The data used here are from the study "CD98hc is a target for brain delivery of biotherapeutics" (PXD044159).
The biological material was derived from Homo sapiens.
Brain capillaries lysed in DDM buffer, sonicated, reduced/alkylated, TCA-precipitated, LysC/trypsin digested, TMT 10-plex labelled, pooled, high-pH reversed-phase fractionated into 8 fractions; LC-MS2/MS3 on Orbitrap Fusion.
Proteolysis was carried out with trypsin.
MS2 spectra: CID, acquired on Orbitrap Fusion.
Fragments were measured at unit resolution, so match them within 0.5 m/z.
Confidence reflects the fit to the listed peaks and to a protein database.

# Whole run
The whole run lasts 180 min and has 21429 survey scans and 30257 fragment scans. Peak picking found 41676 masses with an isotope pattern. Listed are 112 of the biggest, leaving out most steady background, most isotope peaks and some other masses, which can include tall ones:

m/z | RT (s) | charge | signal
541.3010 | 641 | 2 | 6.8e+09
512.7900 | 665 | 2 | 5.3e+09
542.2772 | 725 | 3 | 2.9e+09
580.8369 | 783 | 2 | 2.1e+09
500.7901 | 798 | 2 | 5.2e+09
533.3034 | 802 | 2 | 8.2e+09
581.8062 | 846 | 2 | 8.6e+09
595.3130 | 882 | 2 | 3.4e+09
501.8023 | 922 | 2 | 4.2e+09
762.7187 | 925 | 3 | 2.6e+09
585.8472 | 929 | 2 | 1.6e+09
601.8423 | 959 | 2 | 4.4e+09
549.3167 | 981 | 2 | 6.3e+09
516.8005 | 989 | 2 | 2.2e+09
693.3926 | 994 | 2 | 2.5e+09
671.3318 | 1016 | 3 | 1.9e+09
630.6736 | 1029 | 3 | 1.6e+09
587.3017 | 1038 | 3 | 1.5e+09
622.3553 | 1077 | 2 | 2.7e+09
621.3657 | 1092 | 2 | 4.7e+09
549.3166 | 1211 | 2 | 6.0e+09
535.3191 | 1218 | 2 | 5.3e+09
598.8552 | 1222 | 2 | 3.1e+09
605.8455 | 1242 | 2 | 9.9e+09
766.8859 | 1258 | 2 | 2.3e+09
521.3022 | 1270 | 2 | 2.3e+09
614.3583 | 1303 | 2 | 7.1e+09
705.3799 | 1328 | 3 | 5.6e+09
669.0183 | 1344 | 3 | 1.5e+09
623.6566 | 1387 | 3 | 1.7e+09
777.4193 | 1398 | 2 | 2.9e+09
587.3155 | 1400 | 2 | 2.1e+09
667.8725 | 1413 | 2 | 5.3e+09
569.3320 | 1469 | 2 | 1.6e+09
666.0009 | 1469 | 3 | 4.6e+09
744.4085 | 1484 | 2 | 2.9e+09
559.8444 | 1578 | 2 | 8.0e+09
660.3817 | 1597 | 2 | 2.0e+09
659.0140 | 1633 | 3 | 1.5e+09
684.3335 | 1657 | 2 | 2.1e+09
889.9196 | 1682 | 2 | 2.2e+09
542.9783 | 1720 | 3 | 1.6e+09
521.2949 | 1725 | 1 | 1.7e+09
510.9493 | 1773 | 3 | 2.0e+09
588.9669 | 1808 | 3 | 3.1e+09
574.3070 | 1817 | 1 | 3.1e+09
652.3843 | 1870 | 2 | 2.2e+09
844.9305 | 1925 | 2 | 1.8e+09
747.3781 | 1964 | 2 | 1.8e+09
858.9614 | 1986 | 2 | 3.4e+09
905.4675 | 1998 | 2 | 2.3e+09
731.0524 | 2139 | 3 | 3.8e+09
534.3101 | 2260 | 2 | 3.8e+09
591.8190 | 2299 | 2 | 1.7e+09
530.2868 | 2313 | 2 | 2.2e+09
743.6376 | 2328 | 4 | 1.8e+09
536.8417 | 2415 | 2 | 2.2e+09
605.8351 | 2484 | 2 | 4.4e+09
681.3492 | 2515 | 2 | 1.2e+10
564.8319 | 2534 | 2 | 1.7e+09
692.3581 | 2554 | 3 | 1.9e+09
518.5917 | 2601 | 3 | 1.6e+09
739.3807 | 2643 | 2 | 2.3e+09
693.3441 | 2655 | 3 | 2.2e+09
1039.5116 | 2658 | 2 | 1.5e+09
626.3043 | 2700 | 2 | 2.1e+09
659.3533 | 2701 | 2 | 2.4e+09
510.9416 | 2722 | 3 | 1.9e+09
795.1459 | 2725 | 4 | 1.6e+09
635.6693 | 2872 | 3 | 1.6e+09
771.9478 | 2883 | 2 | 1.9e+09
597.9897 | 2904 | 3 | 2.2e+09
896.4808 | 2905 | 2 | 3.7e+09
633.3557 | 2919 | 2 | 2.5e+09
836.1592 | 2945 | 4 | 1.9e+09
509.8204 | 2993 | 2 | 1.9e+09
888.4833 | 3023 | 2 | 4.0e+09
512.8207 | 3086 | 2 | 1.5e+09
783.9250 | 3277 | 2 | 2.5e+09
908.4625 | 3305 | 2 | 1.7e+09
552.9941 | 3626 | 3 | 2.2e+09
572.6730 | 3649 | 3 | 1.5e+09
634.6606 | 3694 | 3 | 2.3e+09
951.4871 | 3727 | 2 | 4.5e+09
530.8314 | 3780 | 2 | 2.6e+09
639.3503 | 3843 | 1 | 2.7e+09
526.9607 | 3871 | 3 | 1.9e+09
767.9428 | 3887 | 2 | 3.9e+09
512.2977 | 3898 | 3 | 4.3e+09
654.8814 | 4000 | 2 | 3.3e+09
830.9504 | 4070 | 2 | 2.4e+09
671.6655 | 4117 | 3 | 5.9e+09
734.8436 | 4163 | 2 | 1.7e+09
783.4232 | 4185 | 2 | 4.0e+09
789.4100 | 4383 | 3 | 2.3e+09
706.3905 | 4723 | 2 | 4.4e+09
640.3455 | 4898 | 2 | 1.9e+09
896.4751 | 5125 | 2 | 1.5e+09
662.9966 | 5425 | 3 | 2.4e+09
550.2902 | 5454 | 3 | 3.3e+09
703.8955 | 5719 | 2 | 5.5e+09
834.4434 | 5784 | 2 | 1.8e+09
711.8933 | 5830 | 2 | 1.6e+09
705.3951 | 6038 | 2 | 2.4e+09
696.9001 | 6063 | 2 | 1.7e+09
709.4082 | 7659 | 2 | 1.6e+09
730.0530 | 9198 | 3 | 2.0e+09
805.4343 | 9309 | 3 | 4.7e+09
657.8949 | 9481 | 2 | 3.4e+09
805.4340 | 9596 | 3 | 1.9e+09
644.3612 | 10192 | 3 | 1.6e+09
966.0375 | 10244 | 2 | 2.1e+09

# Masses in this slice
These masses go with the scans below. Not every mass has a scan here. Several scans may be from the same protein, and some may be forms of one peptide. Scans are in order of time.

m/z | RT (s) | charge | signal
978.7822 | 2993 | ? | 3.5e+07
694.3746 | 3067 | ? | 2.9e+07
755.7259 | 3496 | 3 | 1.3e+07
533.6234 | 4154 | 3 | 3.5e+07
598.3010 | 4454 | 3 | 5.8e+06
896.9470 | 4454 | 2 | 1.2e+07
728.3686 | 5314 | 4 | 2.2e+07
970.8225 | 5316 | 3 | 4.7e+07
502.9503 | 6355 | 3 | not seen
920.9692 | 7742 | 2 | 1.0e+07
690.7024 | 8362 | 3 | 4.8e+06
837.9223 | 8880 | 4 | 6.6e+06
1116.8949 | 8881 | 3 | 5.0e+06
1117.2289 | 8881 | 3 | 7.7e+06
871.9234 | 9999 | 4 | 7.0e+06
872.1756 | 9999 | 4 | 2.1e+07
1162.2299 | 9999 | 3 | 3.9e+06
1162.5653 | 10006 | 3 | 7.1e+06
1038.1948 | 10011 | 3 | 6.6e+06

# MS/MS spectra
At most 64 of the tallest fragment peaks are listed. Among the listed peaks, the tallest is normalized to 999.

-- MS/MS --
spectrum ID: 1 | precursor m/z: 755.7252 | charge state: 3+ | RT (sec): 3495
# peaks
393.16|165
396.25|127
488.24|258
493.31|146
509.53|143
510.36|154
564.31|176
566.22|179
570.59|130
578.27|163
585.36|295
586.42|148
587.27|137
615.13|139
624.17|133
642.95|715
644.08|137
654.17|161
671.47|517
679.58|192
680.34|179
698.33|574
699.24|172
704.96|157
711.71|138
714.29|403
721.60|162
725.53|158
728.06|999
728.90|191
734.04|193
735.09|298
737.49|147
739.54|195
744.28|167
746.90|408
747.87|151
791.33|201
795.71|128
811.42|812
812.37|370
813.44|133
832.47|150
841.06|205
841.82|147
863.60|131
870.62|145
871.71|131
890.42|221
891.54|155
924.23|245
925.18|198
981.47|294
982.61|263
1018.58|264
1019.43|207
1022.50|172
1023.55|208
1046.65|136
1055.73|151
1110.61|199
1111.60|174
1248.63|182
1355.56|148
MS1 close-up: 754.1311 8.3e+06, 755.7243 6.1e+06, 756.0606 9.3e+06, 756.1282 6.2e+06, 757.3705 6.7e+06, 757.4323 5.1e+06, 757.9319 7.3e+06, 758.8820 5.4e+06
Peak labels:
ion	m/z
y4+	488.24
y5+ +P	585.36
y6+ +E	714.29
y7+ +P	811.42
y9+ +GL	981.47
y10+ +E	1110.61
b1+ +[+229.1629]-Y	393.16
b3+ +TC[+57.0215]	654.17
b4+ +H	791.33
b4++	396.25
b5+ +V	890.42
b6+ +Q	1018.58
b7++ +H	578.27
b8++ +E	642.95
b9++ +G	671.47
b10++ +L	728.06
b12++ +PE	841.06
y5+ 13C	586.42
y7+ 13C	812.37
b5+ 13C	891.54
b6+ 13C	1019.43
y10+ 13C	1111.60
Assignment: [+229.1629]-YTC[+57.0215]HVQHEGLPEPVTLR
Reliability: 99%

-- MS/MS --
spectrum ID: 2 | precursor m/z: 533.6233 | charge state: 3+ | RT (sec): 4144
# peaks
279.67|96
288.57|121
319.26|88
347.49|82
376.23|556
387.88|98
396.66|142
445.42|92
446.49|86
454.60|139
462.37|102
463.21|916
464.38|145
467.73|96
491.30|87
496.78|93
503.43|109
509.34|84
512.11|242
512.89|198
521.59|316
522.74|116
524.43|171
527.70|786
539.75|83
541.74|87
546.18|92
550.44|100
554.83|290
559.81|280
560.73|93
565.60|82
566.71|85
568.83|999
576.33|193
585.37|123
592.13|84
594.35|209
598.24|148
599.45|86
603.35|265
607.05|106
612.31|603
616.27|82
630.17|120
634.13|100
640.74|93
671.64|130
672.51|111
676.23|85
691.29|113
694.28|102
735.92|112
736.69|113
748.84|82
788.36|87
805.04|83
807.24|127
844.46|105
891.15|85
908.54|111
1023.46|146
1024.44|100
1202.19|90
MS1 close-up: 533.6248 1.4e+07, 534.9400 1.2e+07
Peak labels:
ion	m/z
y1+ +K[+229.1629]	376.23
y2+ +S	463.21
y3+ +L	576.33
y4+ +D	691.29
y5++ +T	396.66
y7++ +SI	496.78
b7+	694.28
b9++ +IT	454.60
b10+ +D	1023.46
b10++	512.11
b11++ +L	568.83
b12++ +S	612.31
b7-H2O+	676.23
b11-H2O++	559.81
b12-H2O++	603.35
p-H2O+++	527.70
y2+ 13C	464.38
b10+ 13C	1024.44
Assignment: SDHPGISITDLSK[+229.1629]
Reliability: 99%

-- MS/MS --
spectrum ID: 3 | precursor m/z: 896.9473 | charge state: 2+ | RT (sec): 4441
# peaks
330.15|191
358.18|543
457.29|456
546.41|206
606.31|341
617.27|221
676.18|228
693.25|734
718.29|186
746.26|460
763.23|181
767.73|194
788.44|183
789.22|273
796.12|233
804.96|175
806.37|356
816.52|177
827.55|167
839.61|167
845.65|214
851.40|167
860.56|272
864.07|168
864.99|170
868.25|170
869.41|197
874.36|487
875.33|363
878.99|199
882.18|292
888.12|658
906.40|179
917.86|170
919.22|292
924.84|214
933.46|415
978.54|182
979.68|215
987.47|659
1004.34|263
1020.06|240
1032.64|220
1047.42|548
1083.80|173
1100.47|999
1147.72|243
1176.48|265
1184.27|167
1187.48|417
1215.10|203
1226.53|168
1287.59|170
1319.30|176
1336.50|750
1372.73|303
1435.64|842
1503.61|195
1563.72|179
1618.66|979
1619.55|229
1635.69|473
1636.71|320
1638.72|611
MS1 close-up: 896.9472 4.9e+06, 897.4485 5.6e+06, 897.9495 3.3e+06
Peak labels:
ion	m/z
y5+	606.31
y6+ +S	693.25
y7+ +I	806.37
y9+ +QL	1047.42
y10+ +E	1176.48
y11+ +C[+57.0215]	1336.50
y12+ +V	1435.64
b1+ +[+229.1629]-Q	358.18
b2+ +V	457.29
b3+ +C[+57.0215]	617.27
b4+ +E	746.26
b5+ +Q	874.36
b6+ +L	987.47
b7+ +I	1100.47
b8+ +S	1187.48
b10+ +GQ	1372.73
b11+ +M	1503.61
b12+ +N[+0.9840]	1618.66
y6-NH3+	676.18
b9-H2O+	1226.53
a1+	330.15
a4+ or y12++	718.29
p-H2O++	888.12
b12+ 13C	1619.55
Assignment: [+229.1629]-QVC[+57.0215]EQLISGQMN[+0.9840]R
Reliability: 95%

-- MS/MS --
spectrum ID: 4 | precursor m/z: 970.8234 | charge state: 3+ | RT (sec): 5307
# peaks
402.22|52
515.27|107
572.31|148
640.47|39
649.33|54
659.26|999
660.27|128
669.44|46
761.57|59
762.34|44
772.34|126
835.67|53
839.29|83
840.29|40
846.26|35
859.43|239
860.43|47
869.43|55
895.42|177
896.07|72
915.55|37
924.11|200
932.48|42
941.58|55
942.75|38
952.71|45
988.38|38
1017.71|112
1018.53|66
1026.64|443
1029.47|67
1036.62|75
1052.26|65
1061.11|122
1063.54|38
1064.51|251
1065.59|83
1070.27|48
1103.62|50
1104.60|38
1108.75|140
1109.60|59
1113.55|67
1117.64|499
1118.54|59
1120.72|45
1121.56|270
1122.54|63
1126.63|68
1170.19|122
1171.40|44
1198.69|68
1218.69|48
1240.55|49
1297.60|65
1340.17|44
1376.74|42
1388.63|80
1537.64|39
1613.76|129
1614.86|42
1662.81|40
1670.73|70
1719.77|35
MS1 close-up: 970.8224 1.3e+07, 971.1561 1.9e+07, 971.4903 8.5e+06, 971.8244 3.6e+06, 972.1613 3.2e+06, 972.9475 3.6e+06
Peak labels:
ion	m/z
y6+	659.26
y7+ +I	772.34
y8+ +S	859.43
y10+ +GL	1029.47
y12+ +PN	1240.55
y13+ +G	1297.60
y13++	649.33
y18++	895.42
y19++ +G	924.11
y24++	1170.19
y25++ +G	1198.69
b2+ +[+229.1629]-GD	402.22
b3+ +I	515.27
b4+ +G	572.31
b5+ +P	669.44
b7+ +P[+15.9949]G	839.29
b9+ +PQ	1064.51
b10+ +G	1121.56
b11+ +P	1218.69
b13+ +P[+15.9949]G	1388.63
b15+ +PQ	1613.76
b16+ +G	1670.73
b18++ +PN	941.58
b20++ +GL	1026.64
b26++	1340.17
b18-H2O++	932.48
b20-H2O++	1017.71
b21-H2O++	1061.11
b22-H2O++	1117.64
y6+ 13C	660.27
b7+ 13C	840.29
y8+ 13C	860.43
b9+ 13C	1065.59
b10+ 13C	1122.54
b15+ 13C	1614.86
Assignment: [+229.1629]-GDIGPP[+15.9949]GPQGPP[+15.9949]GPQGPNGLSIP[+15.9949]GEQGR
Reliability: 65%

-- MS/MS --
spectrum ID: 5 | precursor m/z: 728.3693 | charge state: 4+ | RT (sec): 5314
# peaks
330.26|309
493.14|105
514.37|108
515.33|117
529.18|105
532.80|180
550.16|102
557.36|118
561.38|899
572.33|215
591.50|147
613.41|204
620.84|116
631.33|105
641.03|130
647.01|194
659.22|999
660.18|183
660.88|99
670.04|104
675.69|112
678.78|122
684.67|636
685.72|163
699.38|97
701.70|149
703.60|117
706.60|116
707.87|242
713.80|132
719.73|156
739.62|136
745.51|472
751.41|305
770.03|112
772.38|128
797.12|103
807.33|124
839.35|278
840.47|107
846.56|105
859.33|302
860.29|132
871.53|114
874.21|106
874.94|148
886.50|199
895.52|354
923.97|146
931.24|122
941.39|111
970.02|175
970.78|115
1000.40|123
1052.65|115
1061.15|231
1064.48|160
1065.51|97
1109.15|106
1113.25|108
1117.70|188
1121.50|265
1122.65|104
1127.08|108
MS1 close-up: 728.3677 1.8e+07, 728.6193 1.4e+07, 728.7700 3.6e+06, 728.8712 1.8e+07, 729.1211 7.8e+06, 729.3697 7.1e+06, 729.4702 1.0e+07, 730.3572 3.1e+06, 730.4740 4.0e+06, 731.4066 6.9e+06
Peak labels:
ion	m/z
y6+	659.22
y6++	330.26
y7+ +I	772.38
y8+ +S	859.33
y14++	713.80
y18++	895.52
y19++ +G	923.97
b7+	839.35
b9+ +PQ	1064.48
b10++ +G	561.38
b15++	807.33
b18++ +GPN	941.39
b19++ +G	970.02
y5-NH3+	529.18
b21-H2O++	1061.15
b3+ or y10++	515.33
b4+ or y11++	572.33
b10+ or y23++	1121.50
y6+ 13C	660.18
b7+ 13C	840.47
y8+ 13C	860.29
b9+ 13C	1065.51
Assignment: [+229.1629]-GDIGPP[+15.9949]GPQGPP[+15.9949]GPQGPNGLSIP[+15.9949]GEQGR
Reliability: 30%

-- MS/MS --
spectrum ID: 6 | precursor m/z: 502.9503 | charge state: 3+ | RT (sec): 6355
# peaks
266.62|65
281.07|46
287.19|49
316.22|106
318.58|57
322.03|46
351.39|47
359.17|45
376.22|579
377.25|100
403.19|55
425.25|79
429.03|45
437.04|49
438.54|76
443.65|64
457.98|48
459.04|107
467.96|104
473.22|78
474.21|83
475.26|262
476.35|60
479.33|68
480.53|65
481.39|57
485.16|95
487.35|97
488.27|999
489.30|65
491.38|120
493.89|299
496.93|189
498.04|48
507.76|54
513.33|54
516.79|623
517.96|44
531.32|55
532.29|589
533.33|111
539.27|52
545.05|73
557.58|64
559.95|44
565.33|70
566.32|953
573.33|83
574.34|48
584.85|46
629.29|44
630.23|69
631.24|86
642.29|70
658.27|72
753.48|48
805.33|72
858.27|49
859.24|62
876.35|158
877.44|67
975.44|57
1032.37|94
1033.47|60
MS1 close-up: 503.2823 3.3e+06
Peak labels:
ion	m/z
y1+ +K[+229.1629]	376.22
y2+ +V	475.26
y3+ +G	532.29
y3++	266.62
y4+ +V	631.24
y4++	316.22
y6++ +FA	425.25
b5+	545.05
b6+ +I	658.27
b7+ +F	805.33
b7++	403.19
b8+ +A	876.35
b9+ +V	975.44
b9++	488.27
b10+ +G	1032.37
b10++	516.79
b11++ +V	566.32
y1-NH3+	359.17
p-H2O+++	496.93
y1+ 13C	377.25
y2+ 13C	476.35
y3+ 13C	533.33
b8+ 13C	877.44
b10+ 13C	1033.47
Assignment: NSDVEIFAVGVK[+229.1629]
Reliability: 99%

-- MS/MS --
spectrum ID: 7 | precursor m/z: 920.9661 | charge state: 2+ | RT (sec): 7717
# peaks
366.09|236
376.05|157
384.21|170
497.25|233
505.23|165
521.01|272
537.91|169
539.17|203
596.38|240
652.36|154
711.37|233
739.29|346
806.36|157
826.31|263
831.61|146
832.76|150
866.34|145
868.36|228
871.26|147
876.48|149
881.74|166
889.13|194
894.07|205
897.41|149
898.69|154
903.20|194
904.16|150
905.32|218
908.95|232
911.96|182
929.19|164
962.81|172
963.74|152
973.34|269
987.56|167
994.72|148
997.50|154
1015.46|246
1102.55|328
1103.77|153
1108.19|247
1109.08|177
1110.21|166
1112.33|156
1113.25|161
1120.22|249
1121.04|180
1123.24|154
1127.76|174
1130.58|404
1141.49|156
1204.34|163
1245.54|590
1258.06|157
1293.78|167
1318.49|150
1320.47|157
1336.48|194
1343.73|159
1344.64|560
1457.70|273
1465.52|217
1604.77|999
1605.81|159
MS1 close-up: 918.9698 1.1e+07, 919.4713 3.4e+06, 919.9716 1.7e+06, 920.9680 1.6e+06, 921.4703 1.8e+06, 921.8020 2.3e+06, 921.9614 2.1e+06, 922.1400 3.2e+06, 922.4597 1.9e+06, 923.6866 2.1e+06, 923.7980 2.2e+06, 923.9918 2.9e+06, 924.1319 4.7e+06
Peak labels:
ion	m/z
y1+ +K[+229.1629]	376.05
y2+ +E	505.23
y3+ +F	652.36
y4+ +S	739.29
y5+ +E	868.36
y6+ +F	1015.46
y7+ +D	1130.58
y8+ +D	1245.54
y9+ +V	1344.64
y10+ +I	1457.70
y11+ +F	1604.77
b3+ +HVF	384.21
b4+ +I	497.25
b5+ +V	596.38
b6+ +D	711.37
b7+ +D	826.31
b8+ +F	973.34
b9+ +E	1102.55
b11+ +SF	1336.48
b12+ +E	1465.52
y6-H2O+	997.50
b3-H2O+	366.09
b11-H2O+	1318.49
p-H2O++	911.96
y11+ 13C	1605.81
Assignment: HVFIVDDFESFEK[+229.1629]
Reliability: 99%

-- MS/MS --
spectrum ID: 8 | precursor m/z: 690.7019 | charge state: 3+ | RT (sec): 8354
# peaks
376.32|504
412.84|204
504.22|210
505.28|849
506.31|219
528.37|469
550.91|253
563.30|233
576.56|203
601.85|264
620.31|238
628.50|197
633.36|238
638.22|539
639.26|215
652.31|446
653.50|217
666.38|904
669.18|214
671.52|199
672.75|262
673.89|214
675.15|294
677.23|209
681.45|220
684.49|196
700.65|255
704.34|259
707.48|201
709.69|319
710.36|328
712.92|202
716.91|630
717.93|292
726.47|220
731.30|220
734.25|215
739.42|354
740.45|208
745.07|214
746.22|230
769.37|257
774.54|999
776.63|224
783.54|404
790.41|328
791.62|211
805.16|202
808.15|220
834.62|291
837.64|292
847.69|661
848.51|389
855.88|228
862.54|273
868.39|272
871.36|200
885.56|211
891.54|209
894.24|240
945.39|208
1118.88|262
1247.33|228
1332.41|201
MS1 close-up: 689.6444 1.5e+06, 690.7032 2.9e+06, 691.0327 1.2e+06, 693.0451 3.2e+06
Relative to scan 7, the neutral mass is about 229.17 Da heavier. Shared peaks include that scan's y1+, y2+, y3+, y4+ and y5+. Moved by the same mass: that scan's b4+ to 726.47.
Peak labels:
ion	m/z
y1+ +K[+229.1629]	376.32
y2+ +E	505.28
y3+ +F	652.31
y4+ +S	739.42
y5+ +E	868.39
y9++	672.75
b4+	726.47
b7++ +VDD	528.37
b8++ +F	601.85
b9++ +E	666.38
b10++ +S	710.36
b11++ +F	783.54
b12++ +E	847.69
b11-H2O++	774.54
y2+ 13C	506.31
y3+ 13C	653.50
y4+ 13C	740.45
Assignment: [+229.1629]-HVFIVDDFESFEK[+229.1629]
Reliability: 99%

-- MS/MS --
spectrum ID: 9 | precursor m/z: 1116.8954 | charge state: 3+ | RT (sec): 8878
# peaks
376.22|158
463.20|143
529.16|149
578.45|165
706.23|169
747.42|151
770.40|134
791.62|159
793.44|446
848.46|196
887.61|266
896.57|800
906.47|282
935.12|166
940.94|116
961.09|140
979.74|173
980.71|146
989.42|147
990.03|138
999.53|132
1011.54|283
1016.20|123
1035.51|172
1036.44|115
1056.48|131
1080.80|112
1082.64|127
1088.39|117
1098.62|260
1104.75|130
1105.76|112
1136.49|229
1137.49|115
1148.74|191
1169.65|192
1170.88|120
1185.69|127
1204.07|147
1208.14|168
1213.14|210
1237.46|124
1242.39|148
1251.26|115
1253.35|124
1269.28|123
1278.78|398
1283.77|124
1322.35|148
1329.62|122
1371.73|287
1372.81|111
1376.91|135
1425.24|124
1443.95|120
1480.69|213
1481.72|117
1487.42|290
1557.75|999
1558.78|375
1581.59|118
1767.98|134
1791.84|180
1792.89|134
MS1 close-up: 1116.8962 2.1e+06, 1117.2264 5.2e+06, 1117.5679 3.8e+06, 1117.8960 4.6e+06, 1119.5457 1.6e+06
Peak labels:
ion	m/z
y1+ +K[+229.1629]	376.22
y2+ +S	463.20
y4+ +QD	706.23
y5+ +S	793.44
y6+ +L	906.47
y7+ +E	1035.51
y8+ +T	1136.49
y12+	1480.69
y13+ +T	1581.59
y13++	791.62
y15+ +PL	1791.84
y15++	896.57
y16++ +E	961.09
y17++ +G	989.42
y19++ +GE	1082.64
y21++ +SS	1169.65
y22++ +Y	1251.26
b5+	747.42
b6+ +T	848.46
b7+ +Y	1011.54
b8+ +S	1098.62
b9+ +S	1185.69
b11+ +GE	1371.73
b13+ +GE	1557.75
b15+ +PL	1767.98
b16++ +T	935.12
b19++ +GDA	1056.48
b23++	1278.78
b24++ +S	1322.35
b26++ +QD	1443.95
b27++ +S	1487.42
y15-H2O++	887.61
b21-H2O++	1148.74
b22-H2O++	1213.14
y7+ 13C	1036.44
y8+ 13C	1137.49
b11+ 13C	1372.81
y12+ 13C	1481.72
b13+ 13C	1558.78
y15+ 13C	1792.89
Assignment: [+229.1629]-ISVFATYSSGEGEPLTGDATTELSQDSK[+229.1629]
Reliability: 99%

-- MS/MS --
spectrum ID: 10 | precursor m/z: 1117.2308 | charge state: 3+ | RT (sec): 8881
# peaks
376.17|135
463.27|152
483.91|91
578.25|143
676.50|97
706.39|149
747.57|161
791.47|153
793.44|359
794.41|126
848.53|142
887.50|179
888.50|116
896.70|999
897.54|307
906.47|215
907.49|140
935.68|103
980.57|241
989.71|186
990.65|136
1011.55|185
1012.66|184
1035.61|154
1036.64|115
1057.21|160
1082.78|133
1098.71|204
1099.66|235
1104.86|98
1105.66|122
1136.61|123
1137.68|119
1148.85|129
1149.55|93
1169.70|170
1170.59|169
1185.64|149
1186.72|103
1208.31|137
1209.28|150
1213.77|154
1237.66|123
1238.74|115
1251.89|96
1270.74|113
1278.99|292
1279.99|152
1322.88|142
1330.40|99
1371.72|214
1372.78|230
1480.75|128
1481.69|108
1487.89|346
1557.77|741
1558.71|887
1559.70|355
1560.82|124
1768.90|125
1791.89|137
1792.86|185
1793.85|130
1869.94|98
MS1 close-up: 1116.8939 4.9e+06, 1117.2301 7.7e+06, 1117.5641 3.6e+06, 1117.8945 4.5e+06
Peak labels:
ion	m/z
y1+ +K[+229.1629]	376.17
y2+ +S	463.27
y3+ +D	578.25
y4+ +Q	706.39
y5+ +S	793.44
y6+ +L	906.47
y7+ +E	1035.61
y8+ +T	1136.61
y9+ +T	1237.66
y12+ +GDA	1480.75
y13++ +T	791.47
y15+ +PL	1791.89
y15++	896.70
y17++ +GE	989.71
y19++ +GE	1082.78
y21++ +SS	1169.70
b4+	676.50
b5+ +A	747.57
b6+ +T	848.53
b7+ +Y	1011.55
b8+ +S	1098.71
b9+ +S	1185.64
b11+ +GE	1371.72
b13+ +GE	1557.77
b23++	1278.99
y15-H2O++	887.50
y17-H2O++	980.57
y5+ 13C	794.41
y6+ 13C	907.49
y7+ 13C	1036.64
b9+ 13C	1186.72
y9+ 13C	1238.74
b11+ 13C	1372.78
y12+ 13C	1481.69
b13+ 13C	1558.71
y15+ 13C	1792.86
Assignment: [+229.1629]-ISVFATYSSGEGEPLTGDATTELSQDSK[+229.1629] via the M+1 peak
Reliability: 70%

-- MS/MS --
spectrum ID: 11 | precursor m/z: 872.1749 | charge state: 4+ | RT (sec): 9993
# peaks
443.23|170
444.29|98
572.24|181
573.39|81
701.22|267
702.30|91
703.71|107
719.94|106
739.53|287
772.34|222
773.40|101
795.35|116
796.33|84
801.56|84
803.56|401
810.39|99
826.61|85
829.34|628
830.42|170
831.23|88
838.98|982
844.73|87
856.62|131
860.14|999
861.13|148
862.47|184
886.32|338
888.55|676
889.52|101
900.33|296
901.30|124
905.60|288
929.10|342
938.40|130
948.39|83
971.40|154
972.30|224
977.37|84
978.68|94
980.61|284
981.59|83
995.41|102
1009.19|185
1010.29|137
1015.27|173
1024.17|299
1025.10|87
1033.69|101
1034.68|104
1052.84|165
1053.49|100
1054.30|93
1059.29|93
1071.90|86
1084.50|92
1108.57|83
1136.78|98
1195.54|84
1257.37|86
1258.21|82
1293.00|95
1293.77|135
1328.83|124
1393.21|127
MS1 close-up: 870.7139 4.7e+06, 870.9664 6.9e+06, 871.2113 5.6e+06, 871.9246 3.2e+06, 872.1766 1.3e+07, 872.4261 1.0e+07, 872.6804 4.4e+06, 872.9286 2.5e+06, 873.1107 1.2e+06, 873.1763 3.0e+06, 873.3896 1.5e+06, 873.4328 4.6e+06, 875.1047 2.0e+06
Peak labels:
ion	m/z
y5+	443.23
y6+ +E	572.24
y7+ +E	701.22
y8+ +A	772.34
y9+ +G	829.34
y10+ +A	900.33
y11+ +A	971.40
y12+ +L	1084.50
y15++ +PEQ	719.94
b11++	739.53
b12++ +Q	803.56
b13++ +L	860.14
b14++ +G	888.55
b16++ +PS	980.61
b17++ +S	1024.17
b23++	1328.83
y13-NH3+	1195.54
y6+ 13C	573.39
y7+ 13C	702.30
y8+ 13C	773.40
y9+ 13C	830.42
y10+ 13C	901.30
Assignment: [+229.1629]-DSLGDFIEHYAQLGPSSPEQLAAGAEEGGGPR via the M+1 peak
Reliability: 90%

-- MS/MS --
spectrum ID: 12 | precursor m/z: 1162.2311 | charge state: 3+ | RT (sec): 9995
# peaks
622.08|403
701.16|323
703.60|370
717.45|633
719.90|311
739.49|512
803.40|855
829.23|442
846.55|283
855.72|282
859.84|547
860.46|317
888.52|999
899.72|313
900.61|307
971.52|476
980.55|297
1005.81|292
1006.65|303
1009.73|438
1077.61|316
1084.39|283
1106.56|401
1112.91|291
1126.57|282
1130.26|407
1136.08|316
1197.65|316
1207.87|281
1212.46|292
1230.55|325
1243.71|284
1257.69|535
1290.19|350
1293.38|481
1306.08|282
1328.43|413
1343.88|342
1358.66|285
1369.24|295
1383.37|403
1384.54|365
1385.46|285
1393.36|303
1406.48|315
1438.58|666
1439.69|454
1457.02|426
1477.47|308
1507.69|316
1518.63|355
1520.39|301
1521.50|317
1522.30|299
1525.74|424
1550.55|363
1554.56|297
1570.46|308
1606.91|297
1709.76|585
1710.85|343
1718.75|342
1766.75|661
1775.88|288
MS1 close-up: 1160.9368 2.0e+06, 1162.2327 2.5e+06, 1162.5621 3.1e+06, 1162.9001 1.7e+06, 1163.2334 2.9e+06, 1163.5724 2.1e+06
Peak labels:
ion	m/z
y7+	701.16
y9+ +GA	829.23
y11+ +AA	971.52
y12+ +L	1084.39
y13+ +Q	1212.46
y15+ +PE	1438.58
y16+ +S	1525.74
y18+ +PS	1709.76
y18++	855.72
y19+ +G	1766.75
b5+	717.45
b8+ +FIE	1106.56
b9+ +H	1243.71
b10+ +Y	1406.48
b11++ +A	739.49
b12++ +Q	803.40
b13+ +L	1718.75
b14+ +G	1775.88
b14++	888.52
b16++ +PS	980.55
b21++	1257.69
b22++ +A	1293.38
b26++	1457.02
b28++ +EG	1550.55
y18-H2O++ or b6-H2O+	846.55
y23-H2O++ or y23-NH3++	1112.91
y15+ 13C	1439.69
y18+ 13C	1710.85
Assignment: [+229.1629]-DSLGDFIEHYAQLGPSSPEQLAAGAEEGGGPR
Reliability: 99%

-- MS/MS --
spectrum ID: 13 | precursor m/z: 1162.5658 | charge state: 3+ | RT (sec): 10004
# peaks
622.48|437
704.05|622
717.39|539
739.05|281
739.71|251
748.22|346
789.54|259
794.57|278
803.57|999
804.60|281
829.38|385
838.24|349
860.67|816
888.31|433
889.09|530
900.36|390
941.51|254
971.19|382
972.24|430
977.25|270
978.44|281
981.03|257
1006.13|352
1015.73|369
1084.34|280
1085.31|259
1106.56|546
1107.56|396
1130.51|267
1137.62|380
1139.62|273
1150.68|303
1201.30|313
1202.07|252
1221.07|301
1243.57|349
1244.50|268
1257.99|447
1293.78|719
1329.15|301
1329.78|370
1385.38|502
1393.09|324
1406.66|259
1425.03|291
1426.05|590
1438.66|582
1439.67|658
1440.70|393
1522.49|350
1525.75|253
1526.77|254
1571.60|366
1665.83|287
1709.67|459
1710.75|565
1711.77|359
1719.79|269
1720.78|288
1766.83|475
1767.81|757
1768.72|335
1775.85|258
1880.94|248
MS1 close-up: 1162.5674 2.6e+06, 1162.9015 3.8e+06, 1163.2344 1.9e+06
Compared with scan 12, this peptide measures about 1.00 Da heavier. Recurring here: scan 12's b16++, b21++, b22++, y9+, y15+, y16+, y18+ and y19+.
Peak labels:
ion	m/z
y9+	829.38
y10+ +A	900.36
y15+	1438.66
y16+ +S	1525.75
y18+ +PS	1709.67
y19+ +G	1766.83
y27++	1385.38
y31++	1571.60
b5+	717.39
b8+ +FIE	1106.56
b9+ +H	1243.57
b9++	622.48
b10+ +Y	1406.66
b10++	704.05
b11++ +A	739.71
b13+ +Q[+0.9840]L	1719.79
b13++	860.67
b14++ +G	889.09
b16++ +PS	981.03
b19++ +SPE	1137.62
b21++ +QL	1257.99
b22++ +A	1293.78
b23++ +A	1329.15
b25++ +GA	1393.09
b27++ +EE	1522.49
b8+ 13C	1107.56
b9+ 13C	1244.50
y16+ 13C	1526.77
y18+ 13C	1710.75
b13+ 13C	1720.78
Assignment: [+229.1629]-DSLGDFIEHYAQ[+0.9840]LGPSSPEQLAAGAEEGGGPR
Reliability: 55%
Other possibilities: [+229.1629]-DSLGDFIEHYAQLGPSSPEQ[+0.9840]LAAGAEEGGGPR (10%); [+229.1629]-DSLGDFIEHYAQLGPSSPEQLAAGAEEGGGPR via the M+1 peak (5%)

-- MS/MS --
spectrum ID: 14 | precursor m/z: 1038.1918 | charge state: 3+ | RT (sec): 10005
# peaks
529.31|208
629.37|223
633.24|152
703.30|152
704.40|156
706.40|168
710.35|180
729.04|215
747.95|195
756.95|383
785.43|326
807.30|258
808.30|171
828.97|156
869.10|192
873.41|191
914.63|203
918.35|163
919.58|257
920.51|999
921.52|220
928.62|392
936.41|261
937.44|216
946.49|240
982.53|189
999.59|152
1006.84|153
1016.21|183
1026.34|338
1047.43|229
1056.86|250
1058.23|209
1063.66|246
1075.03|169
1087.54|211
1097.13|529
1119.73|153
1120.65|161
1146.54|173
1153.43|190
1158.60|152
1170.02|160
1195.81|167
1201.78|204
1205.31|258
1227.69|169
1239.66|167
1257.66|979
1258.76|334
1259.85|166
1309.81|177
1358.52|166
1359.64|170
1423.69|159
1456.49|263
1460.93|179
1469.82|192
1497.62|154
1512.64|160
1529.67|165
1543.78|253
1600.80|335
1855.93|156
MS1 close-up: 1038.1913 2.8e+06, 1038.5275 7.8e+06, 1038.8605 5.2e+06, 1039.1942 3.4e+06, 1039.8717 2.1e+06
Peak labels:
ion	m/z
y5+	633.24
y6+ +A	704.40
y9+ +GNA	946.49
y10+ +T	1047.43
y12+ +PL	1257.66
y12++	629.37
y15+ +PGT	1512.64
y15++	756.95
y16++ +G	785.43
y17++ +S	828.97
y21++	1097.13
y22++ +I	1153.43
b5+	807.30
b6+ +I	920.51
b8+ +PE	1146.54
b9+ +Y	1309.81
b10++ +F	729.04
b11+ +S	1543.78
b12+ +G	1600.80
b15+ +PGT	1855.93
b15++	928.62
b21++	1205.31
b26++	1469.82
y12-H2O+	1239.66
y15-H2O++	747.95
b7-H2O+	999.59
b14-H2O++	869.10
b15-H2O++	919.58
b18-H2O++	1075.03
b26-H2O++	1460.93
b5+ 13C	808.30
b6+ 13C	921.52
y12+ 13C	1258.76
Assignment: [+229.1629]-YEVSVIPEYFSGPGTPLTGNAATEEVR
Reliability: 99%

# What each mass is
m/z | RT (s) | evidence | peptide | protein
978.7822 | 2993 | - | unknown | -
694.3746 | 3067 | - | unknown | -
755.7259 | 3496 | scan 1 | [+229.1629]-YTC[+57.0215]HVQHEGLPEPVTLR | HLA-E
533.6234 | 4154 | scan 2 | SDHPGISITDLSK[+229.1629] | SSRP1
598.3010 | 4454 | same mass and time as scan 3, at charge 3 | [+229.1629]-QVC[+57.0215]EQLISGQMN[+0.9840]R | COL12A1
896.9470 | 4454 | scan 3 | [+229.1629]-QVC[+57.0215]EQLISGQMN[+0.9840]R | COL12A1
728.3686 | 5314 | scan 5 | [+229.1629]-GDIGPP[+15.9949]GPQGPP[+15.9949]GPQGPNGLSIP[+15.9949]GEQGR (only a guess) | COL12A1, if the peptide is right
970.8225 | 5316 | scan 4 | [+229.1629]-GDIGPP[+15.9949]GPQGPP[+15.9949]GPQGPNGLSIP[+15.9949]GEQGR (uncertain) | COL12A1, if the peptide is right
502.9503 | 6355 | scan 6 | NSDVEIFAVGVK[+229.1629] | COL12A1
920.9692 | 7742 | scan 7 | HVFIVDDFESFEK[+229.1629] | COL12A1
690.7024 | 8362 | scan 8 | [+229.1629]-HVFIVDDFESFEK[+229.1629] | COL12A1
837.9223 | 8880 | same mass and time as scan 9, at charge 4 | [+229.1629]-ISVFATYSSGEGEPLTGDATTELSQDSK[+229.1629] | COL12A1
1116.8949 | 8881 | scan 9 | [+229.1629]-ISVFATYSSGEGEPLTGDATTELSQDSK[+229.1629] | COL12A1
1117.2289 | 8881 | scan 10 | [+229.1629]-ISVFATYSSGEGEPLTGDATTELSQDSK[+229.1629] via the M+1 peak (uncertain) | COL12A1, if the peptide is right
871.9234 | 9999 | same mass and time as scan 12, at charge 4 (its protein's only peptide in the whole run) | [+229.1629]-DSLGDFIEHYAQLGPSSPEQLAAGAEEGGGPR | PURB (rests on one peptide)
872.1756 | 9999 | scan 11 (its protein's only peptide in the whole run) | [+229.1629]-DSLGDFIEHYAQLGPSSPEQLAAGAEEGGGPR via the M+1 peak | PURB (rests on one peptide)
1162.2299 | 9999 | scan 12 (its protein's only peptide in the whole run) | [+229.1629]-DSLGDFIEHYAQLGPSSPEQLAAGAEEGGGPR | PURB (rests on one peptide)
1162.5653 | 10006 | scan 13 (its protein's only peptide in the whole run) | [+229.1629]-DSLGDFIEHYAQ[+0.9840]LGPSSPEQLAAGAEEGGGPR (uncertain) | PURB, if the peptide is right (rests on one peptide)
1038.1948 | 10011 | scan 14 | [+229.1629]-YEVSVIPEYFSGPGTPLTGNAATEEVR | COL12A1

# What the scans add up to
- Scans 3, 6, 7, 8, 9 and 14: 5 peptides of Collagen alpha-1(XII) chain (COL12A1, Q99715). These scans cover residues 566-577, 788-814, 973-1000, 2479-2491 and 2910-2922 of its 3063 residues. Scans 4, 5 and 10 may belong here too.